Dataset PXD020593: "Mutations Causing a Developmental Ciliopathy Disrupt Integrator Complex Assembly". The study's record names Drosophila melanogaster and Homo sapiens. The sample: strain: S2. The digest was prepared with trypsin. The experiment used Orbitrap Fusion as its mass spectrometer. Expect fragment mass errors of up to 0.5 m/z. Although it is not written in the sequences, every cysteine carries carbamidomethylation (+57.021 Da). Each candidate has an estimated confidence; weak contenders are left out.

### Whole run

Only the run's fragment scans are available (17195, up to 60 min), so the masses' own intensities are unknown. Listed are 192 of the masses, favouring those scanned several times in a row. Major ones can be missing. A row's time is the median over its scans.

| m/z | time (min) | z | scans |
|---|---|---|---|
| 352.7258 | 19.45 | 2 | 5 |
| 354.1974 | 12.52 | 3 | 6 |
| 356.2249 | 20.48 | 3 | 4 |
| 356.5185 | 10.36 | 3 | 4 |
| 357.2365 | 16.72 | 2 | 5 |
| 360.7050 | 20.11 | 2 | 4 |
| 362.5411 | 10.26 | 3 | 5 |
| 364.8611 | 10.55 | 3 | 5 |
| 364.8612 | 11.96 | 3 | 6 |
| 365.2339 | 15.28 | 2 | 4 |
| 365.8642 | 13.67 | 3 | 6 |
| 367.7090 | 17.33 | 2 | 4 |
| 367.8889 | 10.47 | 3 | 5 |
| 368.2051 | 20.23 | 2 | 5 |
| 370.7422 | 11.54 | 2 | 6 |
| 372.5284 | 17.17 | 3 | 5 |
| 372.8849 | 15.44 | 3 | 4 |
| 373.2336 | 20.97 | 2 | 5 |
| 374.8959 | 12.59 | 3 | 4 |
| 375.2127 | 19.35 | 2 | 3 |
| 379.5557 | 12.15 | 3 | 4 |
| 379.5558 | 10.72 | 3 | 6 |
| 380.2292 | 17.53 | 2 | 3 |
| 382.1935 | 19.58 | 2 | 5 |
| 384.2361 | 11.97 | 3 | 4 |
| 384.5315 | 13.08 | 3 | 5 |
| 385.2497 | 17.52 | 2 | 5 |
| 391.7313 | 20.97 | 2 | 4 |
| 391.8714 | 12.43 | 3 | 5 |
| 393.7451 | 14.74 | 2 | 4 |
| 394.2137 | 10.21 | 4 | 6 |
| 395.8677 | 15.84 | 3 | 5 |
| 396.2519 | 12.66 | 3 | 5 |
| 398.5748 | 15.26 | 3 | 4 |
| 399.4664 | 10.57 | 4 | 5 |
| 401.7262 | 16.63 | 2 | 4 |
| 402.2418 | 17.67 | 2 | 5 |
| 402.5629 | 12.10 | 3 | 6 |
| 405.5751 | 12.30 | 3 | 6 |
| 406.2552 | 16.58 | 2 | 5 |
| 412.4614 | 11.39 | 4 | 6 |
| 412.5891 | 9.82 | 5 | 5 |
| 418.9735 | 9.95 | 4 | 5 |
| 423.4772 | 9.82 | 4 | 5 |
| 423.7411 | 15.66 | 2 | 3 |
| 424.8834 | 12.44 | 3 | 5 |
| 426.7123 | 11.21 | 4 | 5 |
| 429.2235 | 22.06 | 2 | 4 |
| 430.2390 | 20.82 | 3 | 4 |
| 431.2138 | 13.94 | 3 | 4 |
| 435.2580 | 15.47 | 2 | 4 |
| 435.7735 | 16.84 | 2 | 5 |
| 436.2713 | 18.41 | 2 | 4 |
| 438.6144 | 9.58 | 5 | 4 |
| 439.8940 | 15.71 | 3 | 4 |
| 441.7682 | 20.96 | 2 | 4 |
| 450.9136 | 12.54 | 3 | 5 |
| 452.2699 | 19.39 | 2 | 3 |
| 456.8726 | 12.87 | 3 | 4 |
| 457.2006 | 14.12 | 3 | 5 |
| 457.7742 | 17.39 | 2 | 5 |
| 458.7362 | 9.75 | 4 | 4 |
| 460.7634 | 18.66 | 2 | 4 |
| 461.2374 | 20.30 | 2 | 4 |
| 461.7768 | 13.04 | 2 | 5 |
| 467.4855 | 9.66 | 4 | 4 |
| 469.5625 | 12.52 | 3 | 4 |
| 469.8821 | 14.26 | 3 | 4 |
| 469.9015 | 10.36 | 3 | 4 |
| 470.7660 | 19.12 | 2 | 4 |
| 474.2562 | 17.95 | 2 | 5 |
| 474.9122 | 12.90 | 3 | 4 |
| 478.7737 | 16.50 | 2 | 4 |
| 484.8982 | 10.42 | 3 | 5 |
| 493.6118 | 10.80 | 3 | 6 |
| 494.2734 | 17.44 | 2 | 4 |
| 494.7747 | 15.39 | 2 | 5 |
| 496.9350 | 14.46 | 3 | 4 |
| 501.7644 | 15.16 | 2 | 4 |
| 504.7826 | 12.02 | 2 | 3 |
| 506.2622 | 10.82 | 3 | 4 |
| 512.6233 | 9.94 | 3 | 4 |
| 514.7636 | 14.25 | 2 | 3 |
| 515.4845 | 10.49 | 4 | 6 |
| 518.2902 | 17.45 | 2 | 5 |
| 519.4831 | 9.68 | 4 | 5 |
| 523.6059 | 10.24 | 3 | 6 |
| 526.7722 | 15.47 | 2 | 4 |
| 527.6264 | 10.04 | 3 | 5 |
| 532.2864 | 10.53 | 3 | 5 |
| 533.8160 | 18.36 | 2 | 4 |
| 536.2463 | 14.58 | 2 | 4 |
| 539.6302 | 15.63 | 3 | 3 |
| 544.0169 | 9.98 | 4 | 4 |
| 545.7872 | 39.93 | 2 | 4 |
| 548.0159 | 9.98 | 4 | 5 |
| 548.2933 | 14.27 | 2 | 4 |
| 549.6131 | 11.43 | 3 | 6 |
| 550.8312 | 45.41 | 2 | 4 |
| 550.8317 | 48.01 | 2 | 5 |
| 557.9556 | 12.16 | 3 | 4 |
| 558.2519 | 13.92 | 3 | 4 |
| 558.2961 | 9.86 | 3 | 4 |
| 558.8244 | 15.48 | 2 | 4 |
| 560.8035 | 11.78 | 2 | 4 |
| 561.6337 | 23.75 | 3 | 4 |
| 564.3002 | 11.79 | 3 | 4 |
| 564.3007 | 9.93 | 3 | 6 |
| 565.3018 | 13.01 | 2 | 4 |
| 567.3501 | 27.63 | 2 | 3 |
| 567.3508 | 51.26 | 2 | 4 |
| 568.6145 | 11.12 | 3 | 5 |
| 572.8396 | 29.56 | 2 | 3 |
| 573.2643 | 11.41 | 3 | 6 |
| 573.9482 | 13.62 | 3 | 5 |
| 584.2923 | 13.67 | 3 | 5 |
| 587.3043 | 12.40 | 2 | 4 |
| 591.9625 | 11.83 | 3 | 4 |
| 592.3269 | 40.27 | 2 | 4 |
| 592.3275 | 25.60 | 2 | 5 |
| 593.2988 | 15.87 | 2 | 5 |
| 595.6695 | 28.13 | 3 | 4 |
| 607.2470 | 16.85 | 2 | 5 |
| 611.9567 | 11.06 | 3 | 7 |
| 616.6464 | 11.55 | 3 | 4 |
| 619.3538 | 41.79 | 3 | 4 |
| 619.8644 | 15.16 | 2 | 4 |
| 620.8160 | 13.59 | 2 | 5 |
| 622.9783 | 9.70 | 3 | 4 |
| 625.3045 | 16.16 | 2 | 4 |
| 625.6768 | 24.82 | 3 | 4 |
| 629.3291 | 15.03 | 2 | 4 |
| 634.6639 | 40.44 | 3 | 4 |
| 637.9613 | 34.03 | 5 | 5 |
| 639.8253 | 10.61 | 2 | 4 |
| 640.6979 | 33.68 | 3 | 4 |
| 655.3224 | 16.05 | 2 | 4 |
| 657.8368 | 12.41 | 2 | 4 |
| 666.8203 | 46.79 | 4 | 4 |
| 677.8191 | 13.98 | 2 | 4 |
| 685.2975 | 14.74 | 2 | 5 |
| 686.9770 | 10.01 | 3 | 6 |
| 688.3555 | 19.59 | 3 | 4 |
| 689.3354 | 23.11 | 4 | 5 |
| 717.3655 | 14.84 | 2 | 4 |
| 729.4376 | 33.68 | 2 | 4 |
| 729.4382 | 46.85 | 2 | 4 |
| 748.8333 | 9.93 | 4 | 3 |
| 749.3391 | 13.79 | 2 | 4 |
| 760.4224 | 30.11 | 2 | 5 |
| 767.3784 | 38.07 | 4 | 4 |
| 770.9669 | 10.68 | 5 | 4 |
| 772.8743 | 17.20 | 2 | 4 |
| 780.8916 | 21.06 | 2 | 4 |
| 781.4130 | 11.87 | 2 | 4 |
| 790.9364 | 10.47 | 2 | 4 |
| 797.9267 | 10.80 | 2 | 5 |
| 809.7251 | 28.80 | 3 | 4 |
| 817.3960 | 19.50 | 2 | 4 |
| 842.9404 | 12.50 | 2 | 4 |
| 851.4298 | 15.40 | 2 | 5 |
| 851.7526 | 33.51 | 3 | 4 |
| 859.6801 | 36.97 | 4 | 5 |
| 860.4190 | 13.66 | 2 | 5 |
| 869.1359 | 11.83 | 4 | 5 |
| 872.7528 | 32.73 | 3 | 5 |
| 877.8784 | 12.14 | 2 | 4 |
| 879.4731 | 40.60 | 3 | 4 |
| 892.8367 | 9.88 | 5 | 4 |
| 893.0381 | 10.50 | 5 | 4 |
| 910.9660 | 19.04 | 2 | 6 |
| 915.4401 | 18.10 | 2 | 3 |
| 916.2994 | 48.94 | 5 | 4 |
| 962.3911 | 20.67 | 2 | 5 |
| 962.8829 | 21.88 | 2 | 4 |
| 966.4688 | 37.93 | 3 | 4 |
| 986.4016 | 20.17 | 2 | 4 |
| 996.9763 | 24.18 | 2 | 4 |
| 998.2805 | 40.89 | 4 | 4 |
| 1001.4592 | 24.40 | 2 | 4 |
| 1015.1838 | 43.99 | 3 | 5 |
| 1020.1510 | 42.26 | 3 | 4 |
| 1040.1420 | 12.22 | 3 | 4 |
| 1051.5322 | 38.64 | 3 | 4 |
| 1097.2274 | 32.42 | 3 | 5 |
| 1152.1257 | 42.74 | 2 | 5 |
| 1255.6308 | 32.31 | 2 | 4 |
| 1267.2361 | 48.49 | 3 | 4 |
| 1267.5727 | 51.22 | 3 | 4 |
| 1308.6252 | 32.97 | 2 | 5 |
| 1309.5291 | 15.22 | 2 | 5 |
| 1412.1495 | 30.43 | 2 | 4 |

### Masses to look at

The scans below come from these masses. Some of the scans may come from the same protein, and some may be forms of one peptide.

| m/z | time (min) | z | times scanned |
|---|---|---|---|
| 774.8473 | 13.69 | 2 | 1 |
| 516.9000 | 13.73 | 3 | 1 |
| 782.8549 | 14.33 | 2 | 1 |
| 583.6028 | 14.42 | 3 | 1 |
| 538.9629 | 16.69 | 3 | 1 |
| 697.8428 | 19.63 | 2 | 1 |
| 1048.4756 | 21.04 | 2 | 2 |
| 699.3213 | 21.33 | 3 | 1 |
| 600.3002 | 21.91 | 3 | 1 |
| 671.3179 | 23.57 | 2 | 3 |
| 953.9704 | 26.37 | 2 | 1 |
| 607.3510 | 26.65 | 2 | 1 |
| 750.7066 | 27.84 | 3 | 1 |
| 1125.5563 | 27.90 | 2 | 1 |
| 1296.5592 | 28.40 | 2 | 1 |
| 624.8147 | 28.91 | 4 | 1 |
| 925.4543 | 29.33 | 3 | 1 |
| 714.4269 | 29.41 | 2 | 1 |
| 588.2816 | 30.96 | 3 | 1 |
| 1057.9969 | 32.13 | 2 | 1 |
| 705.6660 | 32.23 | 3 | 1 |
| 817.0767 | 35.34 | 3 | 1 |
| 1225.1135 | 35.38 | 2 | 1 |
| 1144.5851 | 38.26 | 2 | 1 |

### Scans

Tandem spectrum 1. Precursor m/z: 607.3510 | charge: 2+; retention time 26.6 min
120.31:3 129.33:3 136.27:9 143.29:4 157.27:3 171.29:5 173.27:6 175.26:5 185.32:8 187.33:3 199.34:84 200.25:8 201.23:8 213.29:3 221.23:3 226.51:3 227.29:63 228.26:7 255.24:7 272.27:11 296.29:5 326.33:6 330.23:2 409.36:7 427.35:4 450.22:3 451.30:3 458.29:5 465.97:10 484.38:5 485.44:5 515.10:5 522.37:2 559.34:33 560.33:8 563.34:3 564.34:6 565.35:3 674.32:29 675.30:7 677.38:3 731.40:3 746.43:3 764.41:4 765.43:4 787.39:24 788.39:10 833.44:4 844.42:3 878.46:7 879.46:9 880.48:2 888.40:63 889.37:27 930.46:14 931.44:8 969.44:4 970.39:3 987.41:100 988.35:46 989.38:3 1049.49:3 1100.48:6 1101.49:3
Identified fragments:
175.26: y1 +R
272.27: y2 +P
458.29: y3 +W
559.34: y4 +T
674.32: y5 +D
787.39: y6 +I
888.40: y7 +T
987.41: y8 +V
1100.48: y9 +I
227.29: b2 +II
326.33: b3 +V
427.35: b4 +T
969.44: y8-H2O
409.36: b4-H2O
522.37: b5-H2O
199.34: a2
560.33: y4 M+1
675.30: y5 M+1
788.39: y6 M+1
889.37: y7 M+1
988.35: y8 M+1
1101.49: y9 M+1
Ranked matches:
1. IIVTIDTWPR (prob. 99%)
Protein: Exosome complex exonuclease RRP44 (Dis3-RA, I1WYH0)

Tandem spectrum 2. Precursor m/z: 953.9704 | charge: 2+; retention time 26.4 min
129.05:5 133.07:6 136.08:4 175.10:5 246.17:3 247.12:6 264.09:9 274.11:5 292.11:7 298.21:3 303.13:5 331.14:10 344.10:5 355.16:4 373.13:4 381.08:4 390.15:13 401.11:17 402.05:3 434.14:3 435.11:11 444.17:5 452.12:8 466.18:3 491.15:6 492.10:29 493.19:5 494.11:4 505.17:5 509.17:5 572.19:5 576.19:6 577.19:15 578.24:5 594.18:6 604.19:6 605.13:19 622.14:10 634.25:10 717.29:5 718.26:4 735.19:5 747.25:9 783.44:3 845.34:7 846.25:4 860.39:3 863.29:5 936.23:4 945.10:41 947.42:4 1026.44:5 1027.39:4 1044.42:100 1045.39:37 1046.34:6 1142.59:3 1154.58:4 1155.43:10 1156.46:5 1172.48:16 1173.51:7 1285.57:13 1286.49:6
Identified fragments:
175.10: y1 +R
390.15: y3 +TN
505.17: y4 +D
634.25: y5 +E
747.25: y6 +I
860.39: y7 +L
947.42: y8 +S
1044.42: y9 +P
1172.48: y10 +Q
1285.57: y11 +L
292.11: b2 +QY
452.12: b3 +C
509.17: b4 +G
622.14: b5 +I
735.19: b6 +L
863.29: b7 +Q
373.13: y3-NH3
1026.44: y9-H2O
1154.58: y10-H2O
1155.43: y10-NH3
274.11: b2-H2O
434.14: b3-H2O
435.11: b3-NH3
491.15: b4-H2O
492.10: b4-NH3
604.19: b5-H2O
605.13: b5-NH3
717.29: b6-H2O
845.34: b7-H2O
1142.59: b10-H2O
264.09: a2
594.18: a5
945.10: parent-H2O++
136.08: imm Y
493.19: b4-NH3 M+1
1045.39: y9 M+1
1156.46: y10-NH3 M+1
1173.51: y10 M+1
1286.49: y11 M+1
Ranked matches:
1. QYCGILQPSLIEDTNR (prob. 99%)
Protein: Exosome complex exonuclease RRP44 (Dis3-RA, I1WYH0)

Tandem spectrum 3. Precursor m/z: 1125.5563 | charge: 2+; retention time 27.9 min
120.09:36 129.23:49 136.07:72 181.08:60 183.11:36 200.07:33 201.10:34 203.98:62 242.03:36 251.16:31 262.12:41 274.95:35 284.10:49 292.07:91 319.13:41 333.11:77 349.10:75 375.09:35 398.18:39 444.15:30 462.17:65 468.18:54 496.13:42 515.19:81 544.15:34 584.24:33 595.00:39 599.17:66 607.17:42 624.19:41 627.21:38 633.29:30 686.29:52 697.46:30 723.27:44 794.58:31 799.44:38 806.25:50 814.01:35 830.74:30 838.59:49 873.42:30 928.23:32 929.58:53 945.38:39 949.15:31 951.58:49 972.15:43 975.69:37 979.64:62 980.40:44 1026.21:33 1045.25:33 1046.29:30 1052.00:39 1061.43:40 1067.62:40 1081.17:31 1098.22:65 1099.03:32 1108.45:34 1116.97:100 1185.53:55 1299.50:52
Identified fragments:
262.12: y2 +DK
375.09: y3 +L
462.17: y4 +S
599.17: y5 +H
686.29: y6 +S
799.44: y7 +L
1185.53: y11
1299.50: y12 +N
814.01: y15++ +VDI
292.07: b2 +YQ
349.10: b3 +G
496.13: b4 +F
624.19: b5 +Q
723.27: b6 +V
607.17: b5-NH3
951.58: y17++ or b8
120.09: imm F
Ranked matches:
1. YQGFQVDINSGLELSHSLDK (prob. 99%)
Protein: Exosome complex exonuclease RRP44 (Dis3-RA, I1WYH0)

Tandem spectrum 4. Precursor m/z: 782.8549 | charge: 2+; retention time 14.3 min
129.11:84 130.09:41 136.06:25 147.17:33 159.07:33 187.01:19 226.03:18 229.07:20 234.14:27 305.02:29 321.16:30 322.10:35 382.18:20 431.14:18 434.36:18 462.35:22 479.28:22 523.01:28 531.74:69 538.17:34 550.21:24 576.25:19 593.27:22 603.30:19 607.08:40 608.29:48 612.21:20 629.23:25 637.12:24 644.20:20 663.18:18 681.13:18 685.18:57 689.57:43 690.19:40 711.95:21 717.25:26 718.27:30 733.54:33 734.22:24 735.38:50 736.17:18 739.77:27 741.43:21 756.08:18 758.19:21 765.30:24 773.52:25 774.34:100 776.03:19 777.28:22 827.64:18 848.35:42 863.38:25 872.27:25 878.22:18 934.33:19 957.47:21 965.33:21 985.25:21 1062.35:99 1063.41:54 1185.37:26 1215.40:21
Identified fragments:
147.17: y1 +K
234.14: y2 +S
321.16: y3 +S
735.38: y7
848.35: y8 +L
608.29: y11++ +DDH
690.19: y12++ +Y
717.25: b5
129.11: y1-H2O
322.10: a2
136.06: imm Y
Ranked matches:
1. WYDDHLQASQSSK (prob. 99%)
Protein: Exosome complex exonuclease RRP44 (Dis3-RA, I1WYH0)

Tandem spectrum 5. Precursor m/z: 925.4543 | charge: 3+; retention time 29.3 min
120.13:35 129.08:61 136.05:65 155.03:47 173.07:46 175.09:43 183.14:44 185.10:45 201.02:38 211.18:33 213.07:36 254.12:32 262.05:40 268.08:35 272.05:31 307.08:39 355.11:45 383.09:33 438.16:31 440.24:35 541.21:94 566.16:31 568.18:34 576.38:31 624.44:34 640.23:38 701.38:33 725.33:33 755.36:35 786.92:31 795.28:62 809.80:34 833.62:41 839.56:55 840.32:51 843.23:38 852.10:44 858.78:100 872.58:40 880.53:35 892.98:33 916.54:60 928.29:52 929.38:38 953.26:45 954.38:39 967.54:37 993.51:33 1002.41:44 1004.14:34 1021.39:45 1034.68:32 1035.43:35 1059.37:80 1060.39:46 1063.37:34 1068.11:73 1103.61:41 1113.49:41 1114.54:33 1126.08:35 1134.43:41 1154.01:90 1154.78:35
Identified fragments:
307.08: y2 +CK
541.21: y4 +PH
755.36: y6 +DV
1021.39: y8 +EH
1134.43: y9 +L
795.28: y13++
852.10: y14++ +N
916.54: y15++ +E
1002.41: y17++ +AT
1154.01: y20++ +GDM
201.02: b2 +SL
355.11: b4 +GP
129.08: y1-H2O
173.07: a2
640.23: y5 or b7
1068.11: y18++ or b20++
Ranked matches:
1. SLGPLGDMATENEVILLEHDVPHCK (prob. 99%)
Protein: Exosome complex exonuclease RRP44 (Dis3-RA, I1WYH0)

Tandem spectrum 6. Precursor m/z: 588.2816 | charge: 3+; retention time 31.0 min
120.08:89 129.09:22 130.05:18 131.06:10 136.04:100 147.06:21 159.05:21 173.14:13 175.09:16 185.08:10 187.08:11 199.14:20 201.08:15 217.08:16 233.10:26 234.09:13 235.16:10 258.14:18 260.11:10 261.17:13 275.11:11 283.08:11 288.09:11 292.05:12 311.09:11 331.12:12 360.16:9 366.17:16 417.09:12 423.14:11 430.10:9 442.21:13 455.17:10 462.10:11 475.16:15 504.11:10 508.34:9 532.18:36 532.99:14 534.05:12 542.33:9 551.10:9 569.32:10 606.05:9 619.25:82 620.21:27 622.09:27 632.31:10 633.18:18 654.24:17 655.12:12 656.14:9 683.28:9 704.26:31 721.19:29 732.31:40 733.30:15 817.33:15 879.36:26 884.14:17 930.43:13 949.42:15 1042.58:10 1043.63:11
Identified fragments:
147.06: y1 +K
275.11: y2 +Q
475.16: y4 +SL
532.18: y5 +G
619.25: y6 +S
732.31: y7 +I
879.36: y8 +F
1042.58: y9 +Y
292.05: b2 +CM
423.14: b3 +M
551.10: b4 +Q
622.09: b5 +A
721.19: b6 +V
120.08: imm F
136.04: imm Y
532.99: y5 M+1
620.21: y6 M+1
733.30: y7 M+1
Ranked matches:
1. CMMQAVYFISGSLQK (prob. 99%)
Protein: Exosome complex exonuclease RRP44 (Dis3-RA, I1WYH0)

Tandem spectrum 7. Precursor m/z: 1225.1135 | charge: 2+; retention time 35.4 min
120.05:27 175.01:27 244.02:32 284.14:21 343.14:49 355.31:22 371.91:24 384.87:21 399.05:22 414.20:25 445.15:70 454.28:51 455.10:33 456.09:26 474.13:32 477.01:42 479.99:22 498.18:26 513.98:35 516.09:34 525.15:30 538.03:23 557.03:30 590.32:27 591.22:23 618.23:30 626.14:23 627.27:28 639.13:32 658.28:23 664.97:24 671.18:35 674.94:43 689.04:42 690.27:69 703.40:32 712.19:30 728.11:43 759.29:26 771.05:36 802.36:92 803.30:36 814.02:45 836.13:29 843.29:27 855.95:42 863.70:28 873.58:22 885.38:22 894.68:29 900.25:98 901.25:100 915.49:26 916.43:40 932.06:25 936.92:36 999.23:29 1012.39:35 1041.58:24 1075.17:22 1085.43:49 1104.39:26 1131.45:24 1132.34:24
Identified fragments:
445.15: y4
516.09: y5 +A
900.25: y9
1104.39: y11 +GF
916.43: y18++
618.23: b5
689.04: b6 +A
802.36: b7 +L
915.49: b8 +I
498.18: y5-H2O
671.18: b6-H2O
590.32: a5
120.05: imm F
Ranked matches:
1. VILEYALITEAEGFPSEAATTSH (prob. 90%)
Protein: Protein yippee (Ype, Q9XZF0)

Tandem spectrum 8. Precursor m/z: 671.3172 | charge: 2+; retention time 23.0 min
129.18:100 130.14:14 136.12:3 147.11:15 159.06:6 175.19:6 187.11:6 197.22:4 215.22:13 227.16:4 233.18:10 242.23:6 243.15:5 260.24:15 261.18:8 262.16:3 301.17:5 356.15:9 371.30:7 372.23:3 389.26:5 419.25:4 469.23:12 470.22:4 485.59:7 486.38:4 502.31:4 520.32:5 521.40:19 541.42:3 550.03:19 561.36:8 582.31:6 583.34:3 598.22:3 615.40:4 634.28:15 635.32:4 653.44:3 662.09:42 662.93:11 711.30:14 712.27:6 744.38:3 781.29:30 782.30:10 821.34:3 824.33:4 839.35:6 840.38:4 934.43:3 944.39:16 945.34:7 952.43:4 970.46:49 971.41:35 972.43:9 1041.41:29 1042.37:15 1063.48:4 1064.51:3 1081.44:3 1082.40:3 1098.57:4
Identified fragments:
175.19: y1 +R
419.25: y3 +MI
520.32: y4 +T
634.28: y5 +N
781.29: y6 +F
944.39: y7 +Y
1041.41: y8 +P
521.40: y8++
187.11: b2 +AD
301.17: b3 +N
561.36: b5 +PY
502.31: y4-H2O
159.06: a2
662.09: parent-H2O++
136.12: imm Y
635.32: y5 M+1
782.30: y6 M+1
945.34: y7 M+1
1042.37: y8 M+1
Ranked matches:
1. ADNPYFNTMIR (prob. 99%)
Protein: Exosome complex exonuclease RRP44 (Dis3-RA, I1WYH0)

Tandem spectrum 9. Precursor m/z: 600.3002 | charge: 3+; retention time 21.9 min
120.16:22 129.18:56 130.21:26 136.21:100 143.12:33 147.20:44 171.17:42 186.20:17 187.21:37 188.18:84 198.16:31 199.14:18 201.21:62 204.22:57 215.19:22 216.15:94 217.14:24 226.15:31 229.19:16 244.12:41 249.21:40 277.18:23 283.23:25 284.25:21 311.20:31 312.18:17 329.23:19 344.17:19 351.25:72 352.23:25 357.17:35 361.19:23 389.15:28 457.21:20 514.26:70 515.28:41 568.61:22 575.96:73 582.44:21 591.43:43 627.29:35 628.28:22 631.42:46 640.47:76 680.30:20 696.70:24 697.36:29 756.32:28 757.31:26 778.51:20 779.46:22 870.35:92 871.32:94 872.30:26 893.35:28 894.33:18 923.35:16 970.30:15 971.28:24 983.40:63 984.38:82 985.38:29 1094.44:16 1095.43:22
Identified fragments:
147.20: y1 +K
680.30: y5
779.46: y6 +V
893.35: y7 +N
575.96: y10++ +GTV
640.47: y11++ +E
697.36: y12++ +L
778.51: y13++ +Y
244.12: b2 +EN
129.18: y1-H2O
389.15: b3-H2O
216.15: a2
120.16: imm F
136.21: imm Y
894.33: y7 M+1
Ranked matches:
1. ENYLEGTVNVEKFEK (prob. 99%)
Protein: Exosome complex exonuclease RRP44 (Dis3-RA, I1WYH0)

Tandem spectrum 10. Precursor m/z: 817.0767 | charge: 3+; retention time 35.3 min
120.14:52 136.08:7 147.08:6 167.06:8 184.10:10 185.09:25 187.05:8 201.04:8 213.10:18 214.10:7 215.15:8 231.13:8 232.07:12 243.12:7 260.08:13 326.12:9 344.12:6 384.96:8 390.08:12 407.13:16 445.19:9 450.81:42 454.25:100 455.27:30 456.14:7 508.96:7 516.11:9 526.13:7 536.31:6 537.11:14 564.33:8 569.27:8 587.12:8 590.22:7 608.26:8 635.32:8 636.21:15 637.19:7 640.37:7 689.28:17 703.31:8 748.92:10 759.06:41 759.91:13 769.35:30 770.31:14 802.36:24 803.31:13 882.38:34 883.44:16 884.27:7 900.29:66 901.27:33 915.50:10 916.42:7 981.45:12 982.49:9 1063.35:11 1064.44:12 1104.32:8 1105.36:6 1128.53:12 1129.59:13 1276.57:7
Same neutral mass as scan 7, in a different charge state and at about the same time. Recurring here: scan 7's b6, b7, b8, y4, y5 and y9.
Identified fragments:
243.12: y2 +SH
344.12: y3 +T
445.19: y4 +T
516.11: y5 +A
587.12: y6 +A
803.31: y8 +SE
900.29: y9 +P
450.81: y9++
213.10: b2 +VI
689.28: b6
802.36: b7 +L
915.50: b8 +I
569.27: y6-H2O
759.06: y15-H2O++
185.09: a2
590.22: a5
326.12: b3 or y3-H2O
1104.32: b21++ or y11
120.14: imm F
136.08: imm Y
901.27: y9 M+1
Ranked matches:
1. VILEYALITEAEGFPSEAATTSH (prob. 99%)
Protein: Protein yippee (Ype, Q9XZF0)

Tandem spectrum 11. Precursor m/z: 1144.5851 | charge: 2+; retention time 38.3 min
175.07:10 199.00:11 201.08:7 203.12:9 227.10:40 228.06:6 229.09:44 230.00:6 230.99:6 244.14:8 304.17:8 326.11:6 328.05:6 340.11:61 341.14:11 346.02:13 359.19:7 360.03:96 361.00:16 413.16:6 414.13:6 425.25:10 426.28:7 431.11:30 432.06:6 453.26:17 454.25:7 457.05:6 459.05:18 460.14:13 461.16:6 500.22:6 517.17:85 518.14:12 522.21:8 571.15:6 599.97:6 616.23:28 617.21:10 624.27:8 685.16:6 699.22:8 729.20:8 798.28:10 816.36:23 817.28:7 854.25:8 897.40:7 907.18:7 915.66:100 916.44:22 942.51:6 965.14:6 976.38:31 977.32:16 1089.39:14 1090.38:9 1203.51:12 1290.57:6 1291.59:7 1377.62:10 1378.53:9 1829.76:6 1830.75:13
Identified fragments:
175.07: y1 +R
304.17: y2 +E
460.14: y4 +GV
517.17: y5 +G
616.23: y6 +V
729.20: y7 +L
816.36: y8 +S
976.38: y9 +C
1089.39: y10 +L
1203.51: y11 +N
1290.57: y12 +S
1377.62: y13 +S
1829.76: y17
915.66: y17++
965.14: y18++ +V
229.09: b2 +ID
360.03: b3 +M
459.05: b4 +V
685.16: b6 +PE
798.28: b7 +L
500.22: y5-NH3
201.08: a2
431.11: a4
361.00: b3 M+1
518.14: y5 M+1
617.21: y6 M+1
817.28: y8 M+1
977.32: y9 M+1
1090.38: y10 M+1
1378.53: y13 M+1
Ranked matches:
1. IDMVPELLSSNLCSLVGGVER (prob. 99%)
Protein: Exosome complex exonuclease RRP44 (Dis3-RA, I1WYH0)

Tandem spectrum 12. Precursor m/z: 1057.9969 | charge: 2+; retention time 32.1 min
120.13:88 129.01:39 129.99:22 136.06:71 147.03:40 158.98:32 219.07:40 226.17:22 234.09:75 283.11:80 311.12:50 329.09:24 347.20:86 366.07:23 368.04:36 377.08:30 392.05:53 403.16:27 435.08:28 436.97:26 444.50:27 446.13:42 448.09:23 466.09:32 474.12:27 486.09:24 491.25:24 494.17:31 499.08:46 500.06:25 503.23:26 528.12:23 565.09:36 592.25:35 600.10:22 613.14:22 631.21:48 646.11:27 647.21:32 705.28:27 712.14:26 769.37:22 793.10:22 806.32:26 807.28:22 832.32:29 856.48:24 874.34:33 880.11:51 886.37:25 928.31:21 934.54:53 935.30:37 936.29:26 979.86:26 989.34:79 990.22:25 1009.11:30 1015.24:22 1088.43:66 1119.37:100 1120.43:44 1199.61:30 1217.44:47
Identified fragments:
147.03: y1 +K
234.09: y2 +S
347.20: y3 +L
446.13: y4 +V
631.21: y6 +AN
874.34: y8 +NE
989.34: y9 +D
1088.43: y10 +V
1217.44: y11 +E
832.32: y14++ +CVW
219.07: b2 +FA
366.07: b3 +F
613.14: b5 +SC
712.14: b6 +V
129.01: y1-H2O
329.09: y3-H2O
486.09: y9-H2O++
435.08: b4-H2O
158.98: imm W
990.22: y9 M+1
Ranked matches:
1. FAFSCVWEVDNEANVLSK (prob. 99%)
Protein: Exosome complex exonuclease RRP44 (Dis3-RA, I1WYH0)

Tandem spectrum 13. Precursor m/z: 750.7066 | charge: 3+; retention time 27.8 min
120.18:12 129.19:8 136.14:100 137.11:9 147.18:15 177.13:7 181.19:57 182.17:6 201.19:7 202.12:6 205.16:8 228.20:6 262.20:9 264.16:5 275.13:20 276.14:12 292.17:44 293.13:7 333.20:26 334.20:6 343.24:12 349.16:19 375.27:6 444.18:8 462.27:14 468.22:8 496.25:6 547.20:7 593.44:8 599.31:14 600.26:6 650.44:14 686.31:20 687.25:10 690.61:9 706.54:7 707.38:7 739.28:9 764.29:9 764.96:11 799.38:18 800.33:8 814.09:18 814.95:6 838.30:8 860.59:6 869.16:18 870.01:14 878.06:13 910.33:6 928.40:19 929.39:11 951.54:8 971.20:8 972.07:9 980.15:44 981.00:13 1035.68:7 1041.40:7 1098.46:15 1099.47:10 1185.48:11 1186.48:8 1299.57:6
Same neutral mass as scan 3, at another charge and at about the same time. The peaks in common include that scan's y3, y4, y5, y6, y7, y11, y12 and y15++.
Identified fragments:
147.18: y1 +K
262.20: y2 +D
375.27: y3 +L
462.27: y4 +S
599.31: y5 +H
686.31: y6 +S
799.38: y7 +L
928.40: y8 +E
1098.46: y10 +GL
1185.48: y11 +S
593.44: y11++
1299.57: y12 +N
650.44: y12++
764.29: y14++ +DI
814.09: y15++ +V
878.06: y16++ +Q
980.15: y18++ +GF
292.17: b2 +YQ
349.16: b3 +G
496.25: b4 +F
838.30: b7 +QVD
129.19: y1-H2O
444.18: y4-H2O
869.16: y16-H2O++
275.13: b2-NH3
264.16: a2
468.22: a4
951.54: b8 or y17++
120.18: imm F
136.14: imm Y
600.26: y5 M+1
687.25: y6 M+1
800.33: y7 M+1
929.39: y8 M+1
1099.47: y10 M+1
1186.48: y11 M+1
Ranked matches:
1. YQGFQVDINSGLELSHSLDK (prob. 99%)
Protein: Exosome complex exonuclease RRP44 (Dis3-RA, I1WYH0)

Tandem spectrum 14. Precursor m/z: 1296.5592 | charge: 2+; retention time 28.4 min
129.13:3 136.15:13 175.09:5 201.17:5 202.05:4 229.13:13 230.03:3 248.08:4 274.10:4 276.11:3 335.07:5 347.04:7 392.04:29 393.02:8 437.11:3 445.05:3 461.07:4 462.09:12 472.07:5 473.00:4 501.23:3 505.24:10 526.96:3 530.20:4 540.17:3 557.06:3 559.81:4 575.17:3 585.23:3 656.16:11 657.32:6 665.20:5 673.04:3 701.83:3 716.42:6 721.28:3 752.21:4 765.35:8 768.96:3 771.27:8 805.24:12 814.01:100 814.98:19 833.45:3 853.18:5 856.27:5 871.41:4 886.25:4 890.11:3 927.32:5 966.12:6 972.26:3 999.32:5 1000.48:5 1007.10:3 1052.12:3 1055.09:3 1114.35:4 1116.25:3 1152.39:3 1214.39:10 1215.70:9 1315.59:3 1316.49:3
Identified fragments:
175.09: y1 +R
335.07: y2 +C
472.07: y3 +H
585.23: y4 +L
656.16: y5 +A
771.27: y6 +D
886.25: y7 +D
999.32: y8 +I
1114.35: y9 +D
1215.70: y10 +T
765.35: y13++ +PGC
814.01: y14++ +P
871.41: y15++ +D
229.13: b2 +DL
392.04: b3 +Y
505.24: b4 +I
665.20: b5 +C
752.21: b6 +S
833.45: b7-H2O
201.17: a2
805.24: y14-H2O++ or y14-NH3++
136.15: imm Y
393.02: b3 M+1
657.32: y5 M+1
Ranked matches:
1. DLYICSVDPPGCTDIDDALHCR (prob. 99%)
Protein: a variant or close relative of Exosome complex exonuclease RRP44 (Dis3-RA, I1WYH0)

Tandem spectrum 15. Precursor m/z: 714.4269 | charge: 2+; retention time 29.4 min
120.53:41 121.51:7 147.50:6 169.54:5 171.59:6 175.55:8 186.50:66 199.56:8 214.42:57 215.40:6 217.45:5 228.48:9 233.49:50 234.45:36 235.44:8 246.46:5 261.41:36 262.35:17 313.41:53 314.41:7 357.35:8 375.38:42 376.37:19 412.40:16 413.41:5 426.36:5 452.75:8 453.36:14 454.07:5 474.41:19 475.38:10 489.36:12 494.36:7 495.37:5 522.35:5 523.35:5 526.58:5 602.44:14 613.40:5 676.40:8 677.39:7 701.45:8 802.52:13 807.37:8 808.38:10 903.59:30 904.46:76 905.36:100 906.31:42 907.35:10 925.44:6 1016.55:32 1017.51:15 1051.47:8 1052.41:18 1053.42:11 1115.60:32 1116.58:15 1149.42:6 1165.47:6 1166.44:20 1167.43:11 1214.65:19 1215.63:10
Identified fragments:
246.46: y2 +VK
375.38: y3 +E
489.36: y4 +N
602.44: y5 +L
701.45: y6 +V
802.52: y7 +T
903.59: y8 +T
452.75: y8++
1016.55: y9 +L
1115.60: y10 +V
1214.65: y11 +V
214.42: b2 +NV
313.41: b3 +V
412.40: b4 +V
357.35: y3-H2O
808.38: b8-H2O
413.41: b4 M+1
1017.51: y9 M+1
1116.58: y10 M+1
1215.63: y11 M+1
Ranked matches:
1. NVVVLTTVLNEVK (prob. 99%)
Protein: Exosome complex exonuclease RRP44 (Dis3-RA, I1WYH0)

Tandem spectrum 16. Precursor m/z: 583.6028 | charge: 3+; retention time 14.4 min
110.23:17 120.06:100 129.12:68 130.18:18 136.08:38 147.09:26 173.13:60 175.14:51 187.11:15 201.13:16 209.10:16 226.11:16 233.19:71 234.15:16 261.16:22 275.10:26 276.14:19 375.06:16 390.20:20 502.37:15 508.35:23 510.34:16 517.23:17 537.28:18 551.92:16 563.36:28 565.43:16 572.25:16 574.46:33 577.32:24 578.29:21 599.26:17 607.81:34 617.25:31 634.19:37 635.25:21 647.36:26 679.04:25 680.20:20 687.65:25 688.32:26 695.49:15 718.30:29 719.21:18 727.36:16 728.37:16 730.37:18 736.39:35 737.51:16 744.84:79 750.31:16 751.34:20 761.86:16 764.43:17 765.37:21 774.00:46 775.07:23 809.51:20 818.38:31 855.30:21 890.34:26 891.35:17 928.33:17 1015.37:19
Identified fragments:
175.14: y1 +R
390.20: y3 +TN
617.25: y5 +NL
718.30: y6 +T
855.30: y7 +H
1015.37: y8 +C
508.35: y8++
572.25: y9++ +Q
607.81: y10++ +A
687.65: y11++ +C
744.84: y12++ +N
818.38: y13++ +F
261.16: b2 +LF
375.06: b3 +N
517.23: b4-H2O
233.19: a2
120.06: imm F
Ranked matches:
1. LFNCAQCHTNLTNR (prob. 99%)
Protein: Protein yippee (Ype, Q9XZF0)

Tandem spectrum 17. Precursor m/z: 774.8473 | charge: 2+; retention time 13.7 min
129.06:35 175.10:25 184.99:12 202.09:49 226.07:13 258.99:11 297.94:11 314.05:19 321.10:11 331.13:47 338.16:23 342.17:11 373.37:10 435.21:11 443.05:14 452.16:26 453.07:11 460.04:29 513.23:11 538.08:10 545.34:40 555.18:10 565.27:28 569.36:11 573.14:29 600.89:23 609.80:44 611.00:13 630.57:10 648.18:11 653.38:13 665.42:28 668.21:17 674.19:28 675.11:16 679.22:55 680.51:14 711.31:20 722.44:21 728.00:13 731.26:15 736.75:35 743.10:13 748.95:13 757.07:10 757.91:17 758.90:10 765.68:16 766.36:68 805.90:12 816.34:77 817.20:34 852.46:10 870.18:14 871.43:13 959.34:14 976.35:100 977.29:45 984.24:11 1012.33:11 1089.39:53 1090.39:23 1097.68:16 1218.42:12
Identified fragments:
175.10: y1 +R
338.16: y2 +Y
452.16: y3 +N
565.27: y4 +L
679.22: y5 +N
816.34: y6 +H
976.35: y7 +C
1089.39: y8 +L
545.34: y8++
1218.42: y9 +E
609.80: y9++
674.19: y10++ +E
731.26: y11++ +N
202.09: b2 +SN
331.13: b3 +E
460.04: b4 +E
573.14: b5 +L
870.18: b7 +CH
984.24: b8 +N
321.10: y2-NH3
959.34: y7-NH3
184.99: b2-NH3
314.05: b3-NH3
443.05: b4-NH3
555.18: b5-H2O
765.68: parent-H2O++
817.20: y6 M+1
977.29: y7 M+1
1090.39: y8 M+1
Ranked matches:
1. SNEELCHNLNYR (prob. 99%)
Protein: Exosome complex exonuclease RRP44 (Dis3-RA, I1WYH0)

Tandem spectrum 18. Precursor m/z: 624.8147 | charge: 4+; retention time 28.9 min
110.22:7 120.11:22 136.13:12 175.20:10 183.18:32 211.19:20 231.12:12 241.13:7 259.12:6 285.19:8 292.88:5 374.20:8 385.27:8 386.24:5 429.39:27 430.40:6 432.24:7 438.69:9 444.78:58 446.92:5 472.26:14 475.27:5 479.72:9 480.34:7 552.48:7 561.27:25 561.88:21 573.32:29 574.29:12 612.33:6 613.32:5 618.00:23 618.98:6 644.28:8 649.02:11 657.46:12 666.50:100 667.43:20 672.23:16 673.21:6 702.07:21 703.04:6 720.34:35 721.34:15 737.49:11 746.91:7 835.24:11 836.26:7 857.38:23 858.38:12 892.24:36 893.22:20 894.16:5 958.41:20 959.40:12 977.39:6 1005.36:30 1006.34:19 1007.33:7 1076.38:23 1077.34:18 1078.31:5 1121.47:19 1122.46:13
Identified fragments:
175.20: y1 +R
385.27: y3 +PI
472.26: y4 +S
573.32: y5 +T
720.34: y6 +F
857.38: y7 +H
429.39: y7++
958.41: y8 +T
479.72: y8++
1121.47: y9 +Y
561.27: y9++
618.00: y10++ +I
666.50: y11++ +P
444.78: y11+++
702.07: y12++ +A
737.49: y13++ +A
259.12: b2 +EE
657.46: y11-H2O++
672.23: b5-H2O
835.24: b6-H2O
892.24: b7-H2O
1005.36: b8-H2O
1076.38: b9-H2O
231.12: a2
120.11: imm F
136.13: imm Y
574.29: y5 M+1
673.21: b5-H2O M+1
721.34: y6 M+1
836.26: b6-H2O M+1
858.38: y7 M+1
893.22: b7-H2O M+1
959.40: y8 M+1
1006.34: b8-H2O M+1
1077.34: b9-H2O M+1
1122.46: y9 M+1
Ranked matches:
1. EEFFHYGLAAPIYTHFTSPIR (prob. 99%)
Protein: Exosome complex exonuclease RRP44 (Dis3-RA, I1WYH0)

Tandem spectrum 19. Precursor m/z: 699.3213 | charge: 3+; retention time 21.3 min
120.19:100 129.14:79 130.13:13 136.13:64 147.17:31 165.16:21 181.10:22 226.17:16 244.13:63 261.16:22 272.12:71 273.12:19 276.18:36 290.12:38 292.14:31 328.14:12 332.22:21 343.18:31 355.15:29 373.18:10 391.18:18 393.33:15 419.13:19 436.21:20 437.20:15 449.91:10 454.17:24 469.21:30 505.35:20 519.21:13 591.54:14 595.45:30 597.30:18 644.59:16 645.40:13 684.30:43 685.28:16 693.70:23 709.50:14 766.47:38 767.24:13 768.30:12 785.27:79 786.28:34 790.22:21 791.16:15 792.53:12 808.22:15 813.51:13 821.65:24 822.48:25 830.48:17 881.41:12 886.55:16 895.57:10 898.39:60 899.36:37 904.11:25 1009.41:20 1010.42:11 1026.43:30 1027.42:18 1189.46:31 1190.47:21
Identified fragments:
147.17: y1 +K
261.16: y2 +N
332.22: y3 +A
469.21: y4 +H
597.30: y5 +Q
684.30: y6 +S
785.27: y7 +T
393.33: y7++
898.39: y8 +L
449.91: y8++
1026.43: y9 +Q
1189.46: y10 +Y
595.45: y10++
709.50: y12++ +EV
766.47: y13++ +N
830.48: y14++ +Q
904.11: y15++ +F
290.12: b2 +EC
808.22: b6
129.14: y1-H2O
419.13: b3-H2O
790.22: b6-H2O
120.19: imm F
136.13: imm Y
685.28: y6 M+1
786.28: y7 M+1
899.36: y8 M+1
1027.42: y9 M+1
1190.47: y10 M+1
Ranked matches:
1. ECFQNEVYQLTSQHANK (prob. 99%)
Protein: Exosome complex exonuclease RRP44 (Dis3-RA, I1WYH0)

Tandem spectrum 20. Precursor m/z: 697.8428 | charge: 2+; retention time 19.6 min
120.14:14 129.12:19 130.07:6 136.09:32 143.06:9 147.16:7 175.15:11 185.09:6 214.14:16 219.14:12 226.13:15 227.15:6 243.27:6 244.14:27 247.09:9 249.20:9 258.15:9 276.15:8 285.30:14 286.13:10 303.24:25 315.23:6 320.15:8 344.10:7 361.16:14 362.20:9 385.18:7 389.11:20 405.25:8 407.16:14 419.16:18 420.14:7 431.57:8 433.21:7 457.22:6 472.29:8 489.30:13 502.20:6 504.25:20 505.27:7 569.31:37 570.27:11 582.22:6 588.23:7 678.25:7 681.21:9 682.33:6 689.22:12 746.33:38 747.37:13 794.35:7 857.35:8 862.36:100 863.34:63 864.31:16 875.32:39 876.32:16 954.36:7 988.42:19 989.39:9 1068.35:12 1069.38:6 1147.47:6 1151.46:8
Relative to scan 9, this peptide measures about 404.21 Da lighter. The peaks in common include scan 9's b2 and y1. Moved by the same mass: that scan's y5 to 276.15 (y2 here), y7 to 489.30 (y4 here).
Identified fragments:
147.16: y1 +K
276.15: y2 +E
489.30: y4 +NV
588.23: y5 +V
746.33: y7 +GT
875.32: y8 +E
988.42: y9 +L
1151.46: y10 +Y
244.14: b2 +EN
407.16: b3 +Y
129.12: y1-H2O
258.15: y2-H2O
472.29: y4-NH3
857.35: y8-H2O
226.13: b2-H2O
389.11: b3-H2O
502.20: b4-H2O
678.25: a6
136.09: imm Y
747.37: y7 M+1
876.32: y8 M+1
989.39: y9 M+1
Ranked matches:
1. ENYLEGTVNVEK (prob. 99%)
Protein: Exosome complex exonuclease RRP44 (Dis3-RA, I1WYH0)

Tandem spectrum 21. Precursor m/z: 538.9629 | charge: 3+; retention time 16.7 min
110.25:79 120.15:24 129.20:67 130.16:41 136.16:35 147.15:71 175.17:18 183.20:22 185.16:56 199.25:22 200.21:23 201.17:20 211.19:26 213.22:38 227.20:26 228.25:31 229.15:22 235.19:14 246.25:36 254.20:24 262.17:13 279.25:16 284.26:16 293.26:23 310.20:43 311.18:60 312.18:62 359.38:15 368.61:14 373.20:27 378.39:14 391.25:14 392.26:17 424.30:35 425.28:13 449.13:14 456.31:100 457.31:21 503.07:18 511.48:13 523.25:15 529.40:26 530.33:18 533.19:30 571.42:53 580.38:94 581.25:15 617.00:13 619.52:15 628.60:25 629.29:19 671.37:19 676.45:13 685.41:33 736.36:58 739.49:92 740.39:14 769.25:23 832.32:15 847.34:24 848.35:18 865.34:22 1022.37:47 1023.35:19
Identified fragments:
147.15: y1 +K
246.25: y2 +V
359.38: y3 +L
456.31: y4 +P
571.42: y5 +D
832.32: y7 +NF
739.49: y13++
235.19: b2 +HP
391.25: b3 +R
293.26: b5++ +PP
392.26: b7++ +PT
262.17: b7+++
449.13: b8++ +N
523.25: b9++ +F
580.38: b10++ +D
629.29: b11++ +P
685.41: b12++ +L
129.20: y1-H2O
228.25: y2-H2O
373.20: b3-H2O
676.45: b12-H2O++
533.19: parent-H2O+++
110.25: imm H
120.15: imm F
457.31: y4 M+1
Ranked matches:
1. HPRPPPTNFDPLVK (prob. 99%)
Protein: Exosome complex exonuclease RRP44 (Dis3-RA, I1WYH0)

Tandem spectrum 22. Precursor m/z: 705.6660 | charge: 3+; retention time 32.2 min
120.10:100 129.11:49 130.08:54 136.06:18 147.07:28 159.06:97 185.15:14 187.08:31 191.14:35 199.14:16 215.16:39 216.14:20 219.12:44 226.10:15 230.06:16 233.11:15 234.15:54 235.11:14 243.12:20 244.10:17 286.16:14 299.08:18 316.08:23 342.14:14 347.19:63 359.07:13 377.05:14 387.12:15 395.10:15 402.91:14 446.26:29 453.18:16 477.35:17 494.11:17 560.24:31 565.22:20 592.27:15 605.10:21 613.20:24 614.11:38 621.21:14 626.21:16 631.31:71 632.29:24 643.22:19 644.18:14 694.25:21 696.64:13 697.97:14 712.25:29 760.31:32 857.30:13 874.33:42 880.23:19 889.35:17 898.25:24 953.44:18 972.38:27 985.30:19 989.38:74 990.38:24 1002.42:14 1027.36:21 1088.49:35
The same neutral mass as scan 12, at another charge and at about the same time. The peaks in common include that scan's y1, y2, y3, y4, y6, y8, y9 and y10.
Identified fragments:
147.07: y1 +K
234.15: y2 +S
347.19: y3 +L
446.26: y4 +V
560.24: y5 +N
631.31: y6 +A
316.08: y6++
760.31: y7 +E
874.33: y8 +N
989.38: y9 +D
1088.49: y10 +V
219.12: b2 +FA
453.18: b4 +FS
613.20: b5 +C
712.25: b6 +V
898.25: b7 +W
1027.36: b8 +E
621.21: b10++ +VD
129.11: y1-H2O
130.08: y1-NH3
972.38: y9-NH3
694.25: b6-H2O
880.23: b7-H2O
191.14: a2
120.10: imm F
159.06: imm W
632.29: y6 M+1
990.38: y9 M+1
Ranked matches:
1. FAFSCVWEVDNEANVLSK (prob. 99%)
Protein: Exosome complex exonuclease RRP44 (Dis3-RA, I1WYH0)

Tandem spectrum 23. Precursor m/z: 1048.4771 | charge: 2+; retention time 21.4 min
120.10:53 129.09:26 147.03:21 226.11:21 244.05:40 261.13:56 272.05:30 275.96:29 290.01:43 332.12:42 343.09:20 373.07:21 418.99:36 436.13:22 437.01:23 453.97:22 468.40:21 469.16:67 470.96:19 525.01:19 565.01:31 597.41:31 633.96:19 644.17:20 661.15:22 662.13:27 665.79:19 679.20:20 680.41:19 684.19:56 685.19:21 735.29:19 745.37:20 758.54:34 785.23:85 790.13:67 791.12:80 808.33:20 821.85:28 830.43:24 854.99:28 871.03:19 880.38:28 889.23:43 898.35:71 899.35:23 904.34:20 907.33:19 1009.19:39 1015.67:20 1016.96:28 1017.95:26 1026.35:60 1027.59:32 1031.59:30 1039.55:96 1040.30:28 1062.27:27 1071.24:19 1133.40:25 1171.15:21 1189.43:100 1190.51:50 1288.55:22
The same neutral mass as scan 19, at another charge and at about the same time. Recurring here: that scan's y4, y6, y7, y8, y9, y10, y14++ and y15++.
Identified fragments:
147.03: y1 +K
261.13: y2 +N
332.12: y3 +A
469.16: y4 +H
684.19: y6 +SQ
785.23: y7 +T
898.35: y8 +L
1026.35: y9 +Q
1189.43: y10 +Y
1288.55: y11 +V
830.43: y14++ +QNE
904.34: y15++ +F
290.01: b2 +EC
437.01: b3 +F
565.01: b4 +Q
679.20: b5 +N
808.33: b6 +E
907.33: b7 +V
129.09: y1-H2O
244.05: y2-NH3
880.38: y8-H2O
272.05: b2-H2O
418.99: b3-H2O
661.15: b5-H2O
662.13: b5-NH3
790.13: b6-H2O
791.12: b6-NH3
889.23: b7-H2O
1039.55: parent-H2O++
120.10: imm F
685.19: y6 M+1
899.35: y8 M+1
1190.51: y10 M+1
Ranked matches:
1. ECFQNEVYQLTSQHANK (prob. 99%)
Protein: Exosome complex exonuclease RRP44 (Dis3-RA, I1WYH0)

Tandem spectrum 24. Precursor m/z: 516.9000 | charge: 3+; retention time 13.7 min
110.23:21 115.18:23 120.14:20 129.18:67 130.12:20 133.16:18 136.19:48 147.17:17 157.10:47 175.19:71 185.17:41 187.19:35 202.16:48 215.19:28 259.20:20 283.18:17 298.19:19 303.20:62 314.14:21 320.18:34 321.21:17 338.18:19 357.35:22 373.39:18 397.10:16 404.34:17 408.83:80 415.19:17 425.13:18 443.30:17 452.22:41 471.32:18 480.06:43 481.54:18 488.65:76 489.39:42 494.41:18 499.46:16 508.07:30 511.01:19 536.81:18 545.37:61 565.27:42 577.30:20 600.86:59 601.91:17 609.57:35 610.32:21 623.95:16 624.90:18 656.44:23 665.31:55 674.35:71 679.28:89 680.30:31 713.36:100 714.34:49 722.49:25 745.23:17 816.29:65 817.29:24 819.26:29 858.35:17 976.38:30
The same neutral mass as scan 17, in a different charge state and at about the same time. Recurring here: that scan's y3, y4, y5, y6, y7, y8++, y9++ and y10++.
Identified fragments:
175.19: y1 +R
338.18: y2 +Y
452.22: y3 +N
565.27: y4 +L
283.18: y4++
679.28: y5 +N
816.29: y6 +H
408.83: y6++
976.38: y7 +C
488.65: y7++
545.37: y8++ +L
609.57: y9++ +E
674.35: y10++ +E
202.16: b2 +SN
157.10: y1-H2O
320.18: y2-H2O
722.49: y11-H2O++
314.14: b3-NH3
303.20: a3
511.01: parent-H2O+++
110.23: imm H
136.19: imm Y
680.30: y5 M+1
817.29: y6 M+1
Ranked matches:
1. SNEELCHNLNYR (prob. 99%)
Protein: Exosome complex exonuclease RRP44 (Dis3-RA, I1WYH0)

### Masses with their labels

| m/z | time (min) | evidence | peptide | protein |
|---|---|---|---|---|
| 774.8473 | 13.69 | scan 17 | SNEELCHNLNYR | Dis3-RA |
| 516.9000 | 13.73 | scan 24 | SNEELCHNLNYR | Dis3-RA |
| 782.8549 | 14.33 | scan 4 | WYDDHLQASQSSK | Dis3-RA |
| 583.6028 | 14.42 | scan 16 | LFNCAQCHTNLTNR | Ype |
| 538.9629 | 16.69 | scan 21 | HPRPPPTNFDPLVK | Dis3-RA |
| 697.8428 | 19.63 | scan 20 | ENYLEGTVNVEK | Dis3-RA |
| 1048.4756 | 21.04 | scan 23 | ECFQNEVYQLTSQHANK | Dis3-RA |
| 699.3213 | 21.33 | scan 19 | ECFQNEVYQLTSQHANK | Dis3-RA |
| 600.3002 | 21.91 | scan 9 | ENYLEGTVNVEKFEK | Dis3-RA |
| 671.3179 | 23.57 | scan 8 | ADNPYFNTMIR | Dis3-RA |
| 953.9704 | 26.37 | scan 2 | QYCGILQPSLIEDTNR | Dis3-RA |
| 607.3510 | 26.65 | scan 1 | IIVTIDTWPR | Dis3-RA |
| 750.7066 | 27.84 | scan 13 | YQGFQVDINSGLELSHSLDK | Dis3-RA |
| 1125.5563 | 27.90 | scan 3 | YQGFQVDINSGLELSHSLDK | Dis3-RA |
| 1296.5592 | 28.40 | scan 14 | DLYICSVDPPGCTDIDDALHCR | a variant or close relative of Dis3-RA |
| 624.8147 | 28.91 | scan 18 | EEFFHYGLAAPIYTHFTSPIR | Dis3-RA |
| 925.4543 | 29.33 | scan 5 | SLGPLGDMATENEVILLEHDVPHCK | Dis3-RA |
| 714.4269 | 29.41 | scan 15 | NVVVLTTVLNEVK | Dis3-RA |
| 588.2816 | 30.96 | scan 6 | CMMQAVYFISGSLQK | Dis3-RA |
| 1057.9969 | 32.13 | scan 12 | FAFSCVWEVDNEANVLSK | Dis3-RA |
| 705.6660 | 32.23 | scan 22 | FAFSCVWEVDNEANVLSK | Dis3-RA |
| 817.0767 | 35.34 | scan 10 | VILEYALITEAEGFPSEAATTSH | Ype |
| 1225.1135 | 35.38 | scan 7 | VILEYALITEAEGFPSEAATTSH | Ype |
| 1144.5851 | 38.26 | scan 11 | IDMVPELLSSNLCSLVGGVER | Dis3-RA |

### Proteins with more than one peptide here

- Scans 1, 2, 3, 4, 5, 6, 8, 9, 11, 12, 13, 14, 15, 17, 18, 19, 20, 21, 22, 23 and 24: 17 peptides of Exosome complex exonuclease RRP44 (Dis3-RA, I1WYH0) or of its close relatives.
- Scans 7, 10 and 16: 2 peptides of Protein yippee (Ype, Q9XZF0). These scans cover residues 14-27 and 99-121 of its 121 residues.